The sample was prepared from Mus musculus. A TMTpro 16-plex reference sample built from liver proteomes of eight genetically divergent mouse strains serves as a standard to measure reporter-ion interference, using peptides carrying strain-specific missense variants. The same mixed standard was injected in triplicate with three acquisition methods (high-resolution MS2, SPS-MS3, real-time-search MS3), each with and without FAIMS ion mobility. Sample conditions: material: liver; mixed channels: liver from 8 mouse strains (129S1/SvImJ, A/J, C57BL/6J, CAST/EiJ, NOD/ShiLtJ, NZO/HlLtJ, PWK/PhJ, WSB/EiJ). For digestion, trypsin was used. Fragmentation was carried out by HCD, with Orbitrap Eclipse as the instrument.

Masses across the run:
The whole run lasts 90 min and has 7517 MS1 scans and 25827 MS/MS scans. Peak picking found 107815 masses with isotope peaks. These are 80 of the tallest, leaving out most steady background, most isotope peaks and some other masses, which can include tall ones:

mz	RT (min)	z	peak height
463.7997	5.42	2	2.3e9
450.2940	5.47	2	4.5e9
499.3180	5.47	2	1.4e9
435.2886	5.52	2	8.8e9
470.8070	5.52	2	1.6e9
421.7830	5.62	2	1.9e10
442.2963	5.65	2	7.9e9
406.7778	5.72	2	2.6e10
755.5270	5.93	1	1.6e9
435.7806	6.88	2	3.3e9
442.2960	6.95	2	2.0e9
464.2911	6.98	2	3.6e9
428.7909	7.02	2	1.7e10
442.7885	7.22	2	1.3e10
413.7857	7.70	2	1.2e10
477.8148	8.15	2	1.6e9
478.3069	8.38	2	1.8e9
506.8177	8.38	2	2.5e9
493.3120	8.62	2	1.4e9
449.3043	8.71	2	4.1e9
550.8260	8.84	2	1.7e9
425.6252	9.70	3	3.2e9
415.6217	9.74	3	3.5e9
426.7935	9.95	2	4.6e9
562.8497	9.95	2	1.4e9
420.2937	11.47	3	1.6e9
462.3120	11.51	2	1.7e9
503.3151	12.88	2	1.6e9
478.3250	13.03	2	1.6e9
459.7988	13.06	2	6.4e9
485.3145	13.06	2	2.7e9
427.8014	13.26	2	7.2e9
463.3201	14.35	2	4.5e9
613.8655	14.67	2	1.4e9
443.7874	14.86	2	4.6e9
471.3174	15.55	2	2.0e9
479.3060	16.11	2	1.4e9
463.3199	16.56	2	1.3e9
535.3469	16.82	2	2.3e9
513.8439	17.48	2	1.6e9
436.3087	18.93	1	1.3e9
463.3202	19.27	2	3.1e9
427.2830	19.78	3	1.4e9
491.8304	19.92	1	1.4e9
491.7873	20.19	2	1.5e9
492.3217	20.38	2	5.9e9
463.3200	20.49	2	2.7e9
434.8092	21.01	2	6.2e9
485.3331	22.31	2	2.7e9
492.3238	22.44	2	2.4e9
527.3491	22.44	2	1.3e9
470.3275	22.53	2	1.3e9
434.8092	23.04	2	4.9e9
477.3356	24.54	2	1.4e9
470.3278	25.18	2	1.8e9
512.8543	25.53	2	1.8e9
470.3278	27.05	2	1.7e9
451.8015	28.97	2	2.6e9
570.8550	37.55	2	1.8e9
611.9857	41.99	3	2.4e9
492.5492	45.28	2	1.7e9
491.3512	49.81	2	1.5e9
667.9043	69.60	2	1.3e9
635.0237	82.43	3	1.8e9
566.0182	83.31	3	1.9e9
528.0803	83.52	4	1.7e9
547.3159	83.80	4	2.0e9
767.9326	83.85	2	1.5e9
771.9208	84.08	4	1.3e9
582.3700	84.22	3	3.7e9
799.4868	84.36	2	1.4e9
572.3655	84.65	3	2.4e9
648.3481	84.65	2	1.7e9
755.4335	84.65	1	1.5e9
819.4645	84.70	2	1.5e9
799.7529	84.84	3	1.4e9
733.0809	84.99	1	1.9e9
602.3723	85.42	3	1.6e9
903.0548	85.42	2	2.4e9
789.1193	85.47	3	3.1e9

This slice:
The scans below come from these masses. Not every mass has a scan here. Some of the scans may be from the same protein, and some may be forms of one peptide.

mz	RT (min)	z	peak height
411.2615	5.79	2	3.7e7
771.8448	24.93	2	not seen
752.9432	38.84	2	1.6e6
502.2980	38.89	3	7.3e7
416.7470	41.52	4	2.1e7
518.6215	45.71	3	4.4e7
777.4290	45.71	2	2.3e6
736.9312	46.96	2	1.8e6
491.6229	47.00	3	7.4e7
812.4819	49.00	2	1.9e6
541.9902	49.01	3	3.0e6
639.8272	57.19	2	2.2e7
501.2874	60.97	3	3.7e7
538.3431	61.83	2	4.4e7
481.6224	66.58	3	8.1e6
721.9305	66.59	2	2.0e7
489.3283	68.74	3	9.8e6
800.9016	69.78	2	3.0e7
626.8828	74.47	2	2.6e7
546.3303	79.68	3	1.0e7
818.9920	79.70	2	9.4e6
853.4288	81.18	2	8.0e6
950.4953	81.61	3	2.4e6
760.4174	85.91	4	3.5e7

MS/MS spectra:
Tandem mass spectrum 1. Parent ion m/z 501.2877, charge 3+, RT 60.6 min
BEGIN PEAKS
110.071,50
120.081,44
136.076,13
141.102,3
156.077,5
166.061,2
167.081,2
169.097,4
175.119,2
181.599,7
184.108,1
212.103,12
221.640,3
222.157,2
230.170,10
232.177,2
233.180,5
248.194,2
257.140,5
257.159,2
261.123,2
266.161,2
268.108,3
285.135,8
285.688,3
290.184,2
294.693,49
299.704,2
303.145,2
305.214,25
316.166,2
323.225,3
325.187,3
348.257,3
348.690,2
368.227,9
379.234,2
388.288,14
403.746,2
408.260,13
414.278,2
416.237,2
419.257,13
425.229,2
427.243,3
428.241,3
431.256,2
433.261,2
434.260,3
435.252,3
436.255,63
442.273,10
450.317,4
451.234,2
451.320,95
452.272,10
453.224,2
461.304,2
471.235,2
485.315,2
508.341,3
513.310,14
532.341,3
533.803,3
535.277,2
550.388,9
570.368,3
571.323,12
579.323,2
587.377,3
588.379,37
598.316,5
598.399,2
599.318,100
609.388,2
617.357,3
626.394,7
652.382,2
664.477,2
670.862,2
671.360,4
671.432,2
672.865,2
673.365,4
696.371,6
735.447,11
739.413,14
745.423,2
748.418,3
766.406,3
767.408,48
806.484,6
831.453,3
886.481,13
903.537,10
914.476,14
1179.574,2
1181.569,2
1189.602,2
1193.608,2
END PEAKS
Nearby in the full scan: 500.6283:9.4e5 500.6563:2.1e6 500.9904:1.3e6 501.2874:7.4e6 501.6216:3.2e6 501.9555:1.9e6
Call: [TMTpro]-MYPAFHK[TMTpro]
Probability: 99%
Close rivals: none
Protein: L-gulonolactone oxidase (Gulo, P58710)
Marked peaks: 451.320 = y1+ | 588.379 = y2+ | 294.693 = y2++ | 735.447 = y3+ | 368.227 = y3++ | 806.484 = y4+ | 403.746 = y4++ | 903.537 = y5+ | 452.272 = y5++ | 533.803 = y6++ | 436.255 = b1+ | 599.318 = b2+ | 696.371 = b3+ | 767.408 = b4+ | 914.476 = b5+ | 570.368 = y2-H2O+ | 408.260 = a1+ | 571.323 = a2+ | 739.413 = a4+ | 886.481 = a5+ | 141.102 = int PA-CO | 169.097 = int PA | 257.140 = int FH-CO | 261.123 = int YP | 285.135 = int FH | 316.166 = int PAF | 453.224 = int PAFH | 110.071 = H immonium | 120.081 = F immonium | 136.076 = Y immonium | 305.214 = intact tag

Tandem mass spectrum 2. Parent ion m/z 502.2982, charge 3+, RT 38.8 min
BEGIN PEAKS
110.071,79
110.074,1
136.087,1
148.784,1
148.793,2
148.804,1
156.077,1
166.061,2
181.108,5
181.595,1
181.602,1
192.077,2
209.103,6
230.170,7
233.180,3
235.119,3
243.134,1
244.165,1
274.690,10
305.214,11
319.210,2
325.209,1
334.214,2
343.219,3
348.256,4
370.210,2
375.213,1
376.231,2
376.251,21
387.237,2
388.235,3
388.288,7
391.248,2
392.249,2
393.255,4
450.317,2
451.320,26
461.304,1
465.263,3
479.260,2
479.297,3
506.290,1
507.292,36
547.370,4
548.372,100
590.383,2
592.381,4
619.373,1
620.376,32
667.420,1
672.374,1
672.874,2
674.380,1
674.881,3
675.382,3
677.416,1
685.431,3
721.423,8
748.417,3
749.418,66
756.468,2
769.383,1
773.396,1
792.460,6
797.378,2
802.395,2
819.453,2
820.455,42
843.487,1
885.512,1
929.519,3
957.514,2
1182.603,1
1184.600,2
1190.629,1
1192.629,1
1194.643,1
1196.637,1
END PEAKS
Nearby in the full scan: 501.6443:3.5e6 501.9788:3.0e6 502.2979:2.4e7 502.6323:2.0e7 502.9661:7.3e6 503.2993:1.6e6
Call: [TMTpro]-AMLEAHPK[TMTpro]
Probability: 99%
Close rivals: none
Protein: L-gulonolactone oxidase (Gulo, P58710)
Marked peaks: 451.320 = y1+ | 548.372 = y2+ | 274.690 = y2++ | 685.431 = y3+ | 343.219 = y3++ | 756.468 = y4+ | 885.512 = y5+ | 376.251 = b1+ | 507.292 = b2+ | 620.376 = b3+ | 749.418 = b4+ | 820.455 = b5+ | 957.514 = b6+ | 479.260 = b6++ | 667.420 = y3-H2O+ | 348.256 = a1+ | 479.297 = a2+ | 592.381 = a3+ | 721.423 = a4+ | 792.460 = a5+ | 929.519 = a6+ | 181.108 = int AH-CO | 209.103 = int AH | 235.119 = int HP | 243.134 = int LE | 110.071 = H immonium | 305.214 = intact tag

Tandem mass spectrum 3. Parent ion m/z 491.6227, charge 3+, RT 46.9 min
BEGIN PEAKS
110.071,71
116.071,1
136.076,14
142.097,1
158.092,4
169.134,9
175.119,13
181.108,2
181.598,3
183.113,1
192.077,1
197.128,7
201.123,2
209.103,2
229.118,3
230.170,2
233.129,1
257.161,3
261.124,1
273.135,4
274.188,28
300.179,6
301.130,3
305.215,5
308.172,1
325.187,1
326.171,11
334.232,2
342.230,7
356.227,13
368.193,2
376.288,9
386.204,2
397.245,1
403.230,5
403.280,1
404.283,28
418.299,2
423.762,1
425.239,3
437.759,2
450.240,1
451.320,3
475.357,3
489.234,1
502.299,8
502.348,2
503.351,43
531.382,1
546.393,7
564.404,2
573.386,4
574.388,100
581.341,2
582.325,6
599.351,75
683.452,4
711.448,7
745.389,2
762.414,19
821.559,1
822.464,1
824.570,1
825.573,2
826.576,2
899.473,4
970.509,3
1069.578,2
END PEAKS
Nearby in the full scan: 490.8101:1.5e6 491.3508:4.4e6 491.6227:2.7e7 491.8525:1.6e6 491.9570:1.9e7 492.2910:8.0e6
Call: [TMTpro]-VVAHYPVEVR
Probability: 99%
Close rivals: none
Protein: L-gulonolactone oxidase (Gulo, P58710)
Marked peaks: 175.119 = y1+ | 274.188 = y2+ | 403.230 = y3+ | 502.299 = y4+ | 599.351 = y5+ | 300.179 = y5++ | 762.414 = y6+ | 899.473 = y7+ | 450.240 = y7++ | 970.509 = y8+ | 1069.578 = y9+ | 404.283 = b1+ | 503.351 = b2+ | 574.388 = b3+ | 711.448 = b4+ | 356.227 = b4++ | 437.759 = b5++ | 158.092 = y1-NH3+ | 257.161 = y2-NH3+ | 386.204 = y3-NH3+ | 581.341 = y5-H2O+ | 582.325 = y5-NH3+ | 745.389 = y6-NH3+ | 376.288 = a1+ | 475.357 = a2+ | 546.393 = a3+ | 683.452 = a4+ | 169.134 = int PV-CO | 181.108 = int AH-CO | 197.128 = int PV | 201.123 = int VE-CO | 209.103 = int AH | 229.118 = int VE | 233.129 = int YP-CO | 261.124 = int YP | 273.135 = int HY-CO | 301.130 = int HY | 308.172 = int VAH | 326.171 = int PVE | 425.239 = int PVEV | 489.234 = int YPVE | 110.071 = H immonium | 136.076 = Y immonium | 305.215 = intact tag

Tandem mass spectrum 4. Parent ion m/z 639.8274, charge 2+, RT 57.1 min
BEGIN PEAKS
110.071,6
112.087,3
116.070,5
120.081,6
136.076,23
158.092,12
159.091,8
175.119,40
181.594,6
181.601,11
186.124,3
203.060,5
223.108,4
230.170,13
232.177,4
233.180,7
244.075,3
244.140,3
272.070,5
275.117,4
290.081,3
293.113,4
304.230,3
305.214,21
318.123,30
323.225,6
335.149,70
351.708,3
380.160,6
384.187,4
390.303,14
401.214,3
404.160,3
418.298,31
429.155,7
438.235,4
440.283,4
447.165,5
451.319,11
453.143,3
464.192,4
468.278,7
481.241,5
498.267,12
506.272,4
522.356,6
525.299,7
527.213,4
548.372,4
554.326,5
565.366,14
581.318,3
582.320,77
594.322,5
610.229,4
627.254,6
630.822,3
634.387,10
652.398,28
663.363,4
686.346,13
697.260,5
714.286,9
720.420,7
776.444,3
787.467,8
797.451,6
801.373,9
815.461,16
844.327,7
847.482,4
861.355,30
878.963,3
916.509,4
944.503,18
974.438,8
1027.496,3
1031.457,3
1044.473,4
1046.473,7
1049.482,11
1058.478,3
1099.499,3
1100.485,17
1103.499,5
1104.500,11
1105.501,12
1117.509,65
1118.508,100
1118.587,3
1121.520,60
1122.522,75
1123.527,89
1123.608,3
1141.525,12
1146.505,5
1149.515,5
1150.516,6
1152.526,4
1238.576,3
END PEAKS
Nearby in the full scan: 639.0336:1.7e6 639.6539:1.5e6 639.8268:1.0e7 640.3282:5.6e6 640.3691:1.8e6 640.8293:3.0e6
Call: [TMTpro]-IFSYEC[Carbamidomethyl]R
Probability: 99%
Close rivals: none
Protein: L-gulonolactone oxidase (Gulo, P58710)
Marked peaks: 175.119 = y1+ | 335.149 = y2+ | 464.192 = y3+ | 627.254 = y4+ | 714.286 = y5+ | 861.355 = y6+ | 418.298 = b1+ | 565.366 = b2+ | 652.398 = b3+ | 815.461 = b4+ | 944.503 = b5+ | 158.092 = y1-NH3+ | 318.123 = y2-NH3+ | 447.165 = y3-NH3+ | 610.229 = y4-NH3+ | 697.260 = y5-NH3+ | 844.327 = y6-NH3+ | 634.387 = b3-H2O+ | 797.451 = b4-H2O+ | 390.303 = a1+ | 787.467 = a4+ | 916.509 = a5+ | 630.822 = precursor-H2O++ | 453.143 = int YEC[Carbamidomethyl] | 527.213 = int FSYE | 112.087 = R-NH3 immonium | 120.081 = F immonium | 136.076 = Y immonium | 305.214 = intact tag

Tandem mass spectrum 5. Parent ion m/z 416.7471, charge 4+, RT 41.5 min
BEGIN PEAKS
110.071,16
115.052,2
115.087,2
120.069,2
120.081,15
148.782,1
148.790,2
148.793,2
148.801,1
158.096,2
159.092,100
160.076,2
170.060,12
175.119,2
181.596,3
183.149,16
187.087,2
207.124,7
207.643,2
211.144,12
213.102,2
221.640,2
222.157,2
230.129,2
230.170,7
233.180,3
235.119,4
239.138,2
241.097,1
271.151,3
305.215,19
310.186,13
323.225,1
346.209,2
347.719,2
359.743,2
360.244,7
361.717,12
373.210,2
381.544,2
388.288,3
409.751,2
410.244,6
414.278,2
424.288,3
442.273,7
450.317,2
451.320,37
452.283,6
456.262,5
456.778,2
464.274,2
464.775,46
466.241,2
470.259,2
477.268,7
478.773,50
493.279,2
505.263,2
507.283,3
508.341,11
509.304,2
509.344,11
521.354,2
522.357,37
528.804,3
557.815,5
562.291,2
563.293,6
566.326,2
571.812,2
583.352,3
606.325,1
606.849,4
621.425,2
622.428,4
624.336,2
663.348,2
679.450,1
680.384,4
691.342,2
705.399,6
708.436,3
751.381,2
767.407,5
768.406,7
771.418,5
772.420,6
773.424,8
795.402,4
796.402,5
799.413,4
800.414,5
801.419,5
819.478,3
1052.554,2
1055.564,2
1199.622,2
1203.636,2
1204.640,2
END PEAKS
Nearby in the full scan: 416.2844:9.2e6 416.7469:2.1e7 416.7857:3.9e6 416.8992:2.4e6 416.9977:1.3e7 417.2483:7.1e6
Call: [TMTpro]-FGGRPHWAK[TMTpro]
Probability: 99%
Close rivals: none
Protein: L-gulonolactone oxidase (Gulo, P58710)
Marked peaks: 451.320 = y1+ | 522.357 = y2+ | 708.436 = y3+ | 606.849 = y8++ | 452.283 = b1+ | 509.304 = b2+ | 566.326 = b3+ | 361.717 = b4++ | 819.478 = b5+ | 410.244 = b5++ | 478.773 = b6++ | 571.812 = b7++ | 381.544 = b7+++ | 346.209 = y3-NH3++ | 705.399 = b4-NH3+ | 470.259 = b6-NH3++ | 563.293 = b7-NH3++ | 424.288 = a1+ | 207.124 = int PH-CO | 235.119 = int PH | 271.151 = int GGR | 110.071 = H immonium | 120.081 = F immonium | 159.092 = W immonium | 305.215 = intact tag

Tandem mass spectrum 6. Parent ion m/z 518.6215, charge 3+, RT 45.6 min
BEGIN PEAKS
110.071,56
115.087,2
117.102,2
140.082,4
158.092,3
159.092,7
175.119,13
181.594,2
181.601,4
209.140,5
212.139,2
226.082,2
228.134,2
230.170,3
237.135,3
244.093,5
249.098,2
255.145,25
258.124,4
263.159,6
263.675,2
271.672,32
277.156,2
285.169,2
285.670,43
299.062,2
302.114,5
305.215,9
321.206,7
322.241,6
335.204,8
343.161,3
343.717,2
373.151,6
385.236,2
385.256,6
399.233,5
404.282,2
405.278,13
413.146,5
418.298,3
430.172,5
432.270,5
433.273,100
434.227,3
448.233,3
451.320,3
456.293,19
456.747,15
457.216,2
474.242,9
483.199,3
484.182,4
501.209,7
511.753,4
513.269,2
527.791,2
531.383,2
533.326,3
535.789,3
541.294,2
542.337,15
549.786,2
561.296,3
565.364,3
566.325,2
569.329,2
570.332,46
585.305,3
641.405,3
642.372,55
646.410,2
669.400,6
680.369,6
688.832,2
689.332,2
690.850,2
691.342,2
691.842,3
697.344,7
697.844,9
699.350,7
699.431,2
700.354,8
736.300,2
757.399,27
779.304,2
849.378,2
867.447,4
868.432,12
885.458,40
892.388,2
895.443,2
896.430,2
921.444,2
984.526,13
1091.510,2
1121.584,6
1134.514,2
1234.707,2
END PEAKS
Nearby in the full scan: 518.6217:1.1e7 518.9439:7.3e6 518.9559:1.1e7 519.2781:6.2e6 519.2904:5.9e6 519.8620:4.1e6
Call: [TMTpro]-QHVQDWAIPR
Probability: 99%
Close rivals: none
Protein: L-gulonolactone oxidase (Gulo, P58710)
Marked peaks: 175.119 = y1+ | 385.256 = y3+ | 456.293 = y4+ | 642.372 = y5+ | 757.399 = y6+ | 885.458 = y7+ | 984.526 = y8+ | 1121.584 = y9+ | 561.296 = y9++ | 433.273 = b1+ | 570.332 = b2+ | 285.670 = b2++ | 669.400 = b3+ | 335.204 = b3++ | 399.233 = b4++ | 456.747 = b5++ | 549.786 = b6++ | 585.305 = b7++ | 158.092 = y1-NH3+ | 255.145 = y2-NH3+ | 867.447 = y7-H2O+ | 868.432 = y7-NH3+ | 434.227 = y7-H2O++ | 277.156 = b2-NH3++ | 448.233 = b5-NH3++ | 405.278 = a1+ | 542.337 = a2+ | 641.405 = a3+ | 209.140 = int HV-CO | 228.134 = int VQ | 237.135 = int HV | 244.093 = int QD | 258.124 = int WA | 302.114 = int DW | 343.161 = int VQD | 373.151 = int DWA | 430.172 = int QDW | 501.209 = int QDWA | 110.071 = H immonium | 159.092 = W immonium | 305.215 = intact tag

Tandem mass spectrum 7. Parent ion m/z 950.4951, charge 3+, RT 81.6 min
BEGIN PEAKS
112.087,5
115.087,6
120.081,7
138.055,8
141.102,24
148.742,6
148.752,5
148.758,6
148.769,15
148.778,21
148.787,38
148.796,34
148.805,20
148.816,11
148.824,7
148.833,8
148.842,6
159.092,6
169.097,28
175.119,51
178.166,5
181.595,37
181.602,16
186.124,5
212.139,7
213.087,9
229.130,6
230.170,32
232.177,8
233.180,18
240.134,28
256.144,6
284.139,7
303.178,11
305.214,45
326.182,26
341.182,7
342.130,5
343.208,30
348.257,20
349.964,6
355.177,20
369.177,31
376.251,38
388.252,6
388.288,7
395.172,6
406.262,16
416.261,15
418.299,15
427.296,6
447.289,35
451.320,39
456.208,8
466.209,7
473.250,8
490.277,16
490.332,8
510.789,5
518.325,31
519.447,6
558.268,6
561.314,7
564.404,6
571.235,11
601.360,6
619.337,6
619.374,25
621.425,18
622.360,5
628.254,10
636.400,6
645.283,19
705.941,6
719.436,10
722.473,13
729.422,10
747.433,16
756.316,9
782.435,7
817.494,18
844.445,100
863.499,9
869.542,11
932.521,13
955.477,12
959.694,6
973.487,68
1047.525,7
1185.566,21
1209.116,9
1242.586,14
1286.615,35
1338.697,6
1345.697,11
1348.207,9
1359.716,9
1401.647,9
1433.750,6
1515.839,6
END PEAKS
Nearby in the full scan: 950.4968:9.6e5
Call: [TMTpro]-AAATQPDGK[TMTpro]DTPDEPWAFPAR
Probability: 99%
Close rivals: none
Protein: Staphylococcal nuclease domain-containing protein 1 (Snd1, Q78PY7)
Marked peaks: 175.119 = y1+ | 343.208 = y3+ | 490.277 = y4+ | 561.314 = y5+ | 844.445 = y7+ | 973.487 = y8+ | 1185.566 = y10+ | 1286.615 = y11+ | 1401.647 = y12+ | 376.251 = b1+ | 447.289 = b2+ | 518.325 = b3+ | 619.374 = b4+ | 747.433 = b5+ | 782.435 = b10++ | 229.130 = y2-NH3+ | 326.182 = y3-NH3+ | 473.250 = y4-NH3+ | 955.477 = y8-H2O+ | 601.360 = b4-H2O+ | 729.422 = b5-H2O+ | 348.257 = a1+ | 490.332 = a3+ | 719.436 = a5+ | 342.130 = int PDE | 355.177 = int PWA | 112.087 = R-NH3 immonium | 120.081 = F immonium | 159.092 = W immonium | 305.214 = intact tag

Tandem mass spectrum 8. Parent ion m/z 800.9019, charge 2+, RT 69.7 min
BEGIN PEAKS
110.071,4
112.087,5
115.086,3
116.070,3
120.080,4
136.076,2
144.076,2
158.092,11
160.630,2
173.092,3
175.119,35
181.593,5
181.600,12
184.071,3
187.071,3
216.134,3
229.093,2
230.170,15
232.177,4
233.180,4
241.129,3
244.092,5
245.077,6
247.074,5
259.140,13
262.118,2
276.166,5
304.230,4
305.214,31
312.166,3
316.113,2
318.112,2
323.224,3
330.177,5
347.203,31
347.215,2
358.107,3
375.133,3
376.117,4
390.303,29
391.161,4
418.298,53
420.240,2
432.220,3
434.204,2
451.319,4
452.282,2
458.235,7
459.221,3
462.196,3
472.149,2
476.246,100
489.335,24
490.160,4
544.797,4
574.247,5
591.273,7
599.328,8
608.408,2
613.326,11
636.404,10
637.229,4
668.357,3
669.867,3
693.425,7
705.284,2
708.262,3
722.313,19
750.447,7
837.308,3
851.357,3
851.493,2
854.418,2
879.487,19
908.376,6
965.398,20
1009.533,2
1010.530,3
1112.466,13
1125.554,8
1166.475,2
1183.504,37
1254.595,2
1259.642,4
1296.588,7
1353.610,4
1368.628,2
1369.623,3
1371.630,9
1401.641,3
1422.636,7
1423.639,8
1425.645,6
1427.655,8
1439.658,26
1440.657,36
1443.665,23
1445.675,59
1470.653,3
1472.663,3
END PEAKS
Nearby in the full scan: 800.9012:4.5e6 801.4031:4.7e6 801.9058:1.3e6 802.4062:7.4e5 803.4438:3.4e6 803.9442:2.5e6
Call: [TMTpro]-IAFGGEMDEATR
Probability: 99%
Close rivals: none
Protein: Aldehyde dehydrogenase family 3 member A2 (Aldh3a2, P47740)
Marked peaks: 175.119 = y1+ | 276.166 = y2+ | 347.203 = y3+ | 476.246 = y4+ | 591.273 = y5+ | 722.313 = y6+ | 851.357 = y7+ | 908.376 = y8+ | 965.398 = y9+ | 1112.466 = y10+ | 1183.504 = y11+ | 418.298 = b1+ | 489.335 = b2+ | 636.404 = b3+ | 693.425 = b4+ | 750.447 = b5+ | 879.487 = b6+ | 1010.530 = b7+ | 1125.554 = b8+ | 1254.595 = b9+ | 158.092 = y1-NH3+ | 259.140 = y2-NH3+ | 330.177 = y3-NH3+ | 458.235 = y4-H2O+ | 459.221 = y4-NH3+ | 574.247 = y5-NH3+ | 705.284 = y6-NH3+ | 1166.475 = y11-NH3+ | 390.303 = a1+ | 608.408 = a3+ | 851.493 = a6+ | 173.092 = int AT | 187.071 = int GE | 244.092 = int GGE | 245.077 = int DE | 247.074 = int MD | 262.118 = int FGG | 316.113 = int DEA | 318.112 = int GEM | 358.107 = int EMD-H2O | 375.133 = int GGEM | 376.117 = int EMD | 391.161 = int FGGE | 112.087 = R-NH3 immonium | 120.080 = F immonium | 305.214 = intact tag

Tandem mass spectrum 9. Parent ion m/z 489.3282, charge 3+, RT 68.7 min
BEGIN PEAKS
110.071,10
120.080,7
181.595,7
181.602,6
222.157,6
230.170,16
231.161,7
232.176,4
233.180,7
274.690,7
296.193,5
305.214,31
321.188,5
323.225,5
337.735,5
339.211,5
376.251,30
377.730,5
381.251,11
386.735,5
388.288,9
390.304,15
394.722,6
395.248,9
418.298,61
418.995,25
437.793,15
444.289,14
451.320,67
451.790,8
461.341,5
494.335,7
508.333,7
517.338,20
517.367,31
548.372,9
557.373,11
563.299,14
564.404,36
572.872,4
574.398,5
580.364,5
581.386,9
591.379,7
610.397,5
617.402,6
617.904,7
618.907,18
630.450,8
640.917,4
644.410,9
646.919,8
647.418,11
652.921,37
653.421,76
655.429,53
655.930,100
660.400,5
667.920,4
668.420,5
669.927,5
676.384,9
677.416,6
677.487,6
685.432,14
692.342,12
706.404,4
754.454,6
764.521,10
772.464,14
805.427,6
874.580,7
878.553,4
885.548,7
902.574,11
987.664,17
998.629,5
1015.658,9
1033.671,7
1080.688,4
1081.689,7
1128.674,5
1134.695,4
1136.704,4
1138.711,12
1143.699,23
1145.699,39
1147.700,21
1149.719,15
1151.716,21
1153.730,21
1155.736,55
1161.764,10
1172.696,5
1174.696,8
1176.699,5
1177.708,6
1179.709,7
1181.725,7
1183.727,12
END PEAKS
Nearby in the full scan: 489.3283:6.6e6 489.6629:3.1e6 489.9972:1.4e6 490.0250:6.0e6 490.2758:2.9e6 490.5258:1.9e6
Call: [TMTpro]-RLQSLLK[TMTpro]
Probability: 98%
Close rivals: none
Protein: Aldehyde dehydrogenase family 3 member A2 (Aldh3a2, P47740) (or a close relative)
Marked peaks: 451.320 = y1+ | 564.404 = y2+ | 677.487 = y3+ | 764.521 = y4+ | 231.161 = b1++ | 574.398 = b2+ | 395.248 = b4++ | 902.574 = b5+ | 451.790 = b5++ | 1015.658 = b6+ | 508.333 = b6++ | 494.335 = y6-H2O++ | 557.373 = b2-NH3+ | 685.432 = b3-NH3+ | 772.464 = b4-NH3+ | 386.735 = b4-NH3++ | 885.548 = b5-NH3+ | 998.629 = b6-NH3+ | 874.580 = a5+ | 987.664 = a6+ | 305.214 = intact tag

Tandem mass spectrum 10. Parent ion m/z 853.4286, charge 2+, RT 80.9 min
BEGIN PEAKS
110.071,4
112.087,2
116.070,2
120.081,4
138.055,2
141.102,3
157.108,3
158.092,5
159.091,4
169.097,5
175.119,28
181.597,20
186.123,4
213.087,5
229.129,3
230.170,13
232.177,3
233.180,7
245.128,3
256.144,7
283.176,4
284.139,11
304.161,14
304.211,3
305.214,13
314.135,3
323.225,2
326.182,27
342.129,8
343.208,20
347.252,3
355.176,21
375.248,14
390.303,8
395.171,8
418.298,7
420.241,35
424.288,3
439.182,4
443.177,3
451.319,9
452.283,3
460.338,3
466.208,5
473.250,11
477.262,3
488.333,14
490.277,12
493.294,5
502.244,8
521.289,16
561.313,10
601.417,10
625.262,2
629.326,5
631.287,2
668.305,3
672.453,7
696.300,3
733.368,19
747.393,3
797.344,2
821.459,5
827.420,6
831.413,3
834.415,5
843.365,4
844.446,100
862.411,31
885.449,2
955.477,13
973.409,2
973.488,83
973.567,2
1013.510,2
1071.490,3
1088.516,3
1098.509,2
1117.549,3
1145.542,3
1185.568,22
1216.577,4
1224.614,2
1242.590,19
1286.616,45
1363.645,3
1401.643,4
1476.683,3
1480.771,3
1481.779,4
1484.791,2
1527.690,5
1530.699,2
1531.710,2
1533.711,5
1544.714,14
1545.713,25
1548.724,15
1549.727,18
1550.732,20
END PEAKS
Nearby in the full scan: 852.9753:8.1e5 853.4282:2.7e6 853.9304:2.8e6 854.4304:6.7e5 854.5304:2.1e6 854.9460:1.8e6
Compared with scan 7, this peptide measures about 1143.62 Da lighter. The peaks in common include scan 7's y1+, y3+, y4+, y5+, y7+, y8+, y10+ and y11+.
Call: [TMTpro]-DTPDEPWAFPAR
Probability: 99%
Close rivals: none
Protein: Staphylococcal nuclease domain-containing protein 1 (Snd1, Q78PY7)
Marked peaks: 175.119 = y1+ | 343.208 = y3+ | 490.277 = y4+ | 561.313 = y5+ | 747.393 = y6+ | 844.446 = y7+ | 973.488 = y8+ | 1088.516 = y9+ | 1185.568 = y10+ | 1286.616 = y11+ | 420.241 = b1+ | 521.289 = b2+ | 733.368 = b4+ | 862.411 = b5+ | 1145.542 = b7+ | 1216.577 = b8+ | 1363.645 = b9+ | 157.108 = y1-H2O+ | 158.092 = y1-NH3+ | 229.129 = y2-NH3+ | 326.182 = y3-NH3+ | 473.250 = y4-NH3+ | 827.420 = y7-NH3+ | 955.477 = y8-H2O+ | 1071.490 = y9-NH3+ | 493.294 = a2+ | 834.415 = a5+ | 1117.549 = a7+ | 141.102 = int PA-CO | 169.097 = int PA | 213.087 = int PD | 245.128 = int FP | 256.144 = int PW-CO | 284.139 = int PW | 314.135 = int TPD | 342.129 = int PDE | 355.176 = int PWA | 439.182 = int PDEP | 443.177 = int TPDE | 502.244 = int PWAF | 625.262 = int PDEPW | 696.300 = int PDEPWA | 112.087 = R-NH3 immonium | 120.081 = F immonium | 159.091 = W immonium | 305.214 = intact tag

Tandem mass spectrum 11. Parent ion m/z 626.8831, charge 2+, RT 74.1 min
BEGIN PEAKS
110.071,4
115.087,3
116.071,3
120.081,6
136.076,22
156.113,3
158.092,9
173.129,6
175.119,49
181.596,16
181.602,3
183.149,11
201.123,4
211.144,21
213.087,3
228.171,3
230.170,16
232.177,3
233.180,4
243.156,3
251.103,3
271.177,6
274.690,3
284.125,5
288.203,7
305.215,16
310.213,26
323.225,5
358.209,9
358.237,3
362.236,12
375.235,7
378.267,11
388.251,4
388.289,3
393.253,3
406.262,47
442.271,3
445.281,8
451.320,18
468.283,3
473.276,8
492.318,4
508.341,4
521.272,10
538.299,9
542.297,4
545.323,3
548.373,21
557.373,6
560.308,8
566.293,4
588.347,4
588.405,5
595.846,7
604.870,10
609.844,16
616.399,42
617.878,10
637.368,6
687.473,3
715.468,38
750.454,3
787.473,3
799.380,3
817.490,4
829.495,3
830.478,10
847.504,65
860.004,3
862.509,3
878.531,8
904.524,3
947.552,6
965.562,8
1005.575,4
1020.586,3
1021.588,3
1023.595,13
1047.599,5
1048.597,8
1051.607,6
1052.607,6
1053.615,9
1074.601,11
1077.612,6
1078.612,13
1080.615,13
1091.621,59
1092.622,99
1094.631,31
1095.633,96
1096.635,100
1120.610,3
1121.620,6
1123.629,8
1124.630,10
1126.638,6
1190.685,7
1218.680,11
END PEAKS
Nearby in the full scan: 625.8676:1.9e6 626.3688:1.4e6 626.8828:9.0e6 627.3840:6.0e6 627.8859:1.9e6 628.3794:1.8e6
Call: [TMTpro]-TPLVYSLR
Probability: 99%
Close rivals: none
Protein: UDP-glucuronosyltransferase (Ugt2b1, Q8R084)
Marked peaks: 175.119 = y1+ | 288.203 = y2+ | 375.235 = y3+ | 538.299 = y4+ | 637.368 = y5+ | 750.454 = y6+ | 847.504 = y7+ | 406.262 = b1+ | 616.399 = b3+ | 715.468 = b4+ | 878.531 = b5+ | 965.562 = b6+ | 158.092 = y1-NH3+ | 271.177 = y2-NH3+ | 358.209 = y3-NH3+ | 521.272 = y4-NH3+ | 829.495 = y7-H2O+ | 830.478 = y7-NH3+ | 947.552 = b6-H2O+ | 378.267 = a1+ | 588.405 = a3+ | 687.473 = a4+ | 617.878 = precursor-H2O++ | 310.213 = int PLV | 473.276 = int PLVY | 560.308 = int PLVYS | 136.076 = Y immonium | 305.215 = intact tag

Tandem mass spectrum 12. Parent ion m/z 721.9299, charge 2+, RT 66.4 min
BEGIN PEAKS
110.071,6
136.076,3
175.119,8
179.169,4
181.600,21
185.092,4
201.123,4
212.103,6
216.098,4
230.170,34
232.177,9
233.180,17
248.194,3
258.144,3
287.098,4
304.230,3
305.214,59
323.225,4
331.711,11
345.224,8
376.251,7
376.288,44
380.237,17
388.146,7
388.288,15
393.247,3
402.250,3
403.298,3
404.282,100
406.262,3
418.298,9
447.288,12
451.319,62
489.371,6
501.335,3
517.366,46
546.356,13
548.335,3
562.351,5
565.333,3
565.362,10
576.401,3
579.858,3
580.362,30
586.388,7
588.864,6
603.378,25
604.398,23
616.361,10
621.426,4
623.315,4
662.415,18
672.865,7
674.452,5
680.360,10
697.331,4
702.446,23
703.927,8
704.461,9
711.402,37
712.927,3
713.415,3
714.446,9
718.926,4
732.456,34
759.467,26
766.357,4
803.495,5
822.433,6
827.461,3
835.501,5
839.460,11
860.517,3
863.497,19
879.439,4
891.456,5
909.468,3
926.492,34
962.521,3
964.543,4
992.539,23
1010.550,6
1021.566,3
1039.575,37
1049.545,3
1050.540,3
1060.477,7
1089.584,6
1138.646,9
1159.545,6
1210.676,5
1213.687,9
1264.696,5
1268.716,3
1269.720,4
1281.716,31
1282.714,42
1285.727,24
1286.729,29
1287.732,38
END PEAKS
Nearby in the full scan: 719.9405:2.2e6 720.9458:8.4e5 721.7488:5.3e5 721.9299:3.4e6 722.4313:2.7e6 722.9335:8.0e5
Call: [TMTpro]-VLSQMEK[TMTpro]
Probability: 99%
Close rivals: none
Protein: Aspartate aminotransferase, cytoplasmic (Got1, P05201)
Marked peaks: 451.319 = y1+ | 580.362 = y2+ | 711.402 = y3+ | 839.460 = y4+ | 926.492 = y5+ | 1039.575 = y6+ | 404.282 = b1+ | 517.366 = b2+ | 604.398 = b3+ | 732.456 = b4+ | 863.497 = b5+ | 992.539 = b6+ | 562.351 = y2-H2O+ | 822.433 = y4-NH3+ | 909.468 = y5-NH3+ | 1021.566 = y6-H2O+ | 586.388 = b3-H2O+ | 714.446 = b4-H2O+ | 376.288 = a1+ | 489.371 = a2+ | 576.401 = a3+ | 704.461 = a4+ | 835.501 = a5+ | 964.543 = a6+ | 712.927 = precursor-H2O++ | 713.415 = precursor-NH3++ | 201.123 = int LS | 216.098 = int SQ | 305.214 = intact tag

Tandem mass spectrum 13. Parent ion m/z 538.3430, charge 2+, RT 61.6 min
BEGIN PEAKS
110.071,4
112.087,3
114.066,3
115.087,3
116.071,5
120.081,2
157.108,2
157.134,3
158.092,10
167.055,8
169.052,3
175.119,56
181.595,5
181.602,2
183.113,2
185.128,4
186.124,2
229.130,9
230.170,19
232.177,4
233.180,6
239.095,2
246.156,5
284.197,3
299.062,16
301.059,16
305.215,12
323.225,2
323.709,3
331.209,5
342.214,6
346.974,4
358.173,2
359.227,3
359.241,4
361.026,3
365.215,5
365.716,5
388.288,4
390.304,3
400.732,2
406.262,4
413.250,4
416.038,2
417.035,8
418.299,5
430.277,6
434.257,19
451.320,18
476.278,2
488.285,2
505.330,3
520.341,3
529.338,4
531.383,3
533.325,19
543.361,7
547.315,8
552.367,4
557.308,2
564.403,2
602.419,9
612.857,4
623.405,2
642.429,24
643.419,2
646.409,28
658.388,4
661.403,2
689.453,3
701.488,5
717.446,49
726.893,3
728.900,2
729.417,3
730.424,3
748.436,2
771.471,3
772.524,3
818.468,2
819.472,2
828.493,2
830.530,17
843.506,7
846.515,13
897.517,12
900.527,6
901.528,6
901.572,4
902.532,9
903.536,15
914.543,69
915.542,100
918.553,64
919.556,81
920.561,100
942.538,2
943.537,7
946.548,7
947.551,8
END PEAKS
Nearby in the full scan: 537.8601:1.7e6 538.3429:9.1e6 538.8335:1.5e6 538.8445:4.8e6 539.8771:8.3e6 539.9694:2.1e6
Call: [TMTpro]-EVLALAR
Probability: 98%
Close rivals: none
Protein: L-gulonolactone oxidase (Gulo, P58710)
Marked peaks: 175.119 = y1+ | 246.156 = y2+ | 359.241 = y3+ | 430.277 = y4+ | 543.361 = y5+ | 642.429 = y6+ | 434.257 = b1+ | 533.325 = b2+ | 646.409 = b3+ | 717.446 = b4+ | 830.530 = b5+ | 901.572 = b6+ | 157.108 = y1-H2O+ | 158.092 = y1-NH3+ | 229.130 = y2-NH3+ | 342.214 = y3-NH3+ | 413.250 = y4-NH3+ | 406.262 = a1+ | 505.330 = a2+ | 689.453 = a4+ | 529.338 = precursor-H2O++ | 284.197 = int VLA | 112.087 = R-NH3 immonium | 305.215 = intact tag

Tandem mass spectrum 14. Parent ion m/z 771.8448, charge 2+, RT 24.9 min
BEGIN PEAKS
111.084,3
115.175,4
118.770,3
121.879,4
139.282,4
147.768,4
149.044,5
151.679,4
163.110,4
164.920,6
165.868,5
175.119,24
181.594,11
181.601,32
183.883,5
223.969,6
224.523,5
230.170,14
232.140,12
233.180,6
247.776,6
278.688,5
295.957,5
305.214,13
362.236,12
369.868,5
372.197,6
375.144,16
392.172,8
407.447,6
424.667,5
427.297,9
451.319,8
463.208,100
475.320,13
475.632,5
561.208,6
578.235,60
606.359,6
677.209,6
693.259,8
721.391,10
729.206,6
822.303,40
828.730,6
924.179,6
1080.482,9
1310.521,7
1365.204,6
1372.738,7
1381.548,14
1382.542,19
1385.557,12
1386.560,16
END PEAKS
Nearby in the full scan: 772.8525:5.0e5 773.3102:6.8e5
Call: [TMTpro]-GIMDEDDAC[Carbamidomethyl]GR
Probability: 99%
Close rivals: none
Protein: Junction plakoglobin (Jup, Q02257)
Marked peaks: 175.119 = y1+ | 232.140 = y2+ | 392.172 = y3+ | 463.208 = y4+ | 578.235 = y5+ | 693.259 = y6+ | 822.303 = y7+ | 362.236 = b1+ | 475.320 = b2+ | 606.359 = b3+ | 721.391 = b4+ | 1080.482 = b7+ | 375.144 = y3-NH3+ | 561.208 = y5-NH3+ | 305.214 = intact tag

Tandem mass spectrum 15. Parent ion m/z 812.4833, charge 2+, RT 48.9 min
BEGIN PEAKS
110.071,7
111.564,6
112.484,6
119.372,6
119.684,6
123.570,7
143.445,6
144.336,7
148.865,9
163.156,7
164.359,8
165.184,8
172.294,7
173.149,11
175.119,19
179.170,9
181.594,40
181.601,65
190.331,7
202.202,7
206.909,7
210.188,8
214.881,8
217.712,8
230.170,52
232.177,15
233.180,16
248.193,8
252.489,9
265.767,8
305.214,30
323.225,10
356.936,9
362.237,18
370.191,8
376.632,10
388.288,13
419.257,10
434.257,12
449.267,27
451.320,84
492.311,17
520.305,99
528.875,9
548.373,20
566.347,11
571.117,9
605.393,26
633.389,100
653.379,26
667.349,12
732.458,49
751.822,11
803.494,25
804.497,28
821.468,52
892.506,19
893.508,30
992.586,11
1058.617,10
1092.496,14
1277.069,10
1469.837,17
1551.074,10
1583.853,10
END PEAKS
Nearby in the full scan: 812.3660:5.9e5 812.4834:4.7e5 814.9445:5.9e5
Call: [TMTpro]-GSALVAPASDK[TMTpro]
Probability: 99%
Close rivals: none
Protein: Vitamin K-dependent gamma-carboxylase (Ggcx, Q9QYC7)
Marked peaks: 451.320 = y1+ | 566.347 = y2+ | 653.379 = y3+ | 821.468 = y5+ | 892.506 = y6+ | 362.237 = b1+ | 449.267 = b2+ | 520.305 = b3+ | 633.389 = b4+ | 732.458 = b5+ | 803.494 = b6+ | 1058.617 = b9+ | 492.311 = a3+ | 605.393 = a4+ | 305.214 = intact tag

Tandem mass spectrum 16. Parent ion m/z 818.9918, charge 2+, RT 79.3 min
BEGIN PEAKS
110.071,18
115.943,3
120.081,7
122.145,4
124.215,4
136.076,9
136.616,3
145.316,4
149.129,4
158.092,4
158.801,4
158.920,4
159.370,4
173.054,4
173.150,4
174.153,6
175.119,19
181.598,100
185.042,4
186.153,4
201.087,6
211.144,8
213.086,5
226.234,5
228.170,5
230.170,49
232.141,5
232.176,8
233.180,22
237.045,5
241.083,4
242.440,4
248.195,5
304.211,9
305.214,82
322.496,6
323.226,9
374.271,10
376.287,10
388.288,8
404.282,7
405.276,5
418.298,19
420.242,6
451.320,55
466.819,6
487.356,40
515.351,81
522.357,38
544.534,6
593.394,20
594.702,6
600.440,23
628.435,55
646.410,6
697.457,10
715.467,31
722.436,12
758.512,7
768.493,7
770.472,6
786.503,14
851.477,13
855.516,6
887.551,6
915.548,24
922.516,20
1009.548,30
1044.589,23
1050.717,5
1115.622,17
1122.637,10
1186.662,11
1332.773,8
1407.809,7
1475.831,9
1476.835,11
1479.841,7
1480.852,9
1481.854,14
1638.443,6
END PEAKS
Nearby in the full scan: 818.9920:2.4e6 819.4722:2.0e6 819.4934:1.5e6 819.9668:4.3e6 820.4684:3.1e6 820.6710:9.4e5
Call: [TMTpro]-PLLSAEEAAK[TMTpro]
Probability: 99%
Close rivals: none
Protein: Staphylococcal nuclease domain-containing protein 1 (Snd1, Q78PY7)
Marked peaks: 451.320 = y1+ | 522.357 = y2+ | 593.394 = y3+ | 722.436 = y4+ | 851.477 = y5+ | 922.516 = y6+ | 1009.548 = y7+ | 1122.637 = y8+ | 515.351 = b2+ | 628.435 = b3+ | 715.467 = b4+ | 786.503 = b5+ | 915.548 = b6+ | 1044.589 = b7+ | 1115.622 = b8+ | 1186.662 = b9+ | 697.457 = b4-H2O+ | 768.493 = b5-H2O+ | 374.271 = a1+ | 487.356 = a2+ | 600.440 = a3+ | 758.512 = a5+ | 887.551 = a6+ | 201.087 = int AE | 305.214 = intact tag

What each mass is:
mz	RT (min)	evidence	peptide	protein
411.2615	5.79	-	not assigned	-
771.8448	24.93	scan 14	[TMTpro]-GIMDEDDAC[Carbamidomethyl]GR	Jup
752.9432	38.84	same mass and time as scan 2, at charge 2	[TMTpro]-AMLEAHPK[TMTpro]	Gulo
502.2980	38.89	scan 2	[TMTpro]-AMLEAHPK[TMTpro]	Gulo
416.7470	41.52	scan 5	[TMTpro]-FGGRPHWAK[TMTpro]	Gulo
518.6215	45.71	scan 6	[TMTpro]-QHVQDWAIPR	Gulo
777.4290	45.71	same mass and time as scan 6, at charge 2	[TMTpro]-QHVQDWAIPR	Gulo
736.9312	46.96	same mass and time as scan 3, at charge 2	[TMTpro]-VVAHYPVEVR	Gulo
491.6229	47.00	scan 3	[TMTpro]-VVAHYPVEVR	Gulo
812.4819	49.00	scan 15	[TMTpro]-GSALVAPASDK[TMTpro]	Ggcx
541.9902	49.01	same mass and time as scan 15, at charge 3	[TMTpro]-GSALVAPASDK[TMTpro]	Ggcx
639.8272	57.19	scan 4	[TMTpro]-IFSYEC[Carbamidomethyl]R	Gulo
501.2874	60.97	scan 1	[TMTpro]-MYPAFHK[TMTpro]	Gulo
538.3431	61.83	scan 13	[TMTpro]-EVLALAR	Gulo
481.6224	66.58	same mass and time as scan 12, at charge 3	[TMTpro]-VLSQMEK[TMTpro]	Got1
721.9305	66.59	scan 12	[TMTpro]-VLSQMEK[TMTpro]	Got1
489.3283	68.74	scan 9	[TMTpro]-RLQSLLK[TMTpro]	Aldh3a2 (or a close relative)
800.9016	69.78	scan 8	[TMTpro]-IAFGGEMDEATR	Aldh3a2
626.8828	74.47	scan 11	[TMTpro]-TPLVYSLR	Ugt2b1
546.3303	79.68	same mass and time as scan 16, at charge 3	[TMTpro]-PLLSAEEAAK[TMTpro]	Snd1
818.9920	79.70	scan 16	[TMTpro]-PLLSAEEAAK[TMTpro]	Snd1
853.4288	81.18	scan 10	[TMTpro]-DTPDEPWAFPAR	Snd1
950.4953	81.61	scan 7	[TMTpro]-AAATQPDGK[TMTpro]DTPDEPWAFPAR	Snd1
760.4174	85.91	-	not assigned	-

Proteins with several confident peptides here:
- Scans 1, 2, 3, 4, 5, 6 and 13: 7 peptides of L-gulonolactone oxidase (Gulo, P58710). These scans cover residues 35-41, 295-301, 304-313, 325-342, 390-398 and 410-416 of its 440 residues.
- Scans 7, 10 and 16: 3 peptides of Staphylococcal nuclease domain-containing protein 1 (Snd1, Q78PY7). These scans cover residues 63-83 and 642-651 of its 910 residues.
- Scans 8 and 9: 2 peptides of Aldehyde dehydrogenase family 3 member A2 (Aldh3a2, P47740). These scans cover residues 290-296 and 300-311 of its 484 residues. 1 of the peptides could also come from a close relative.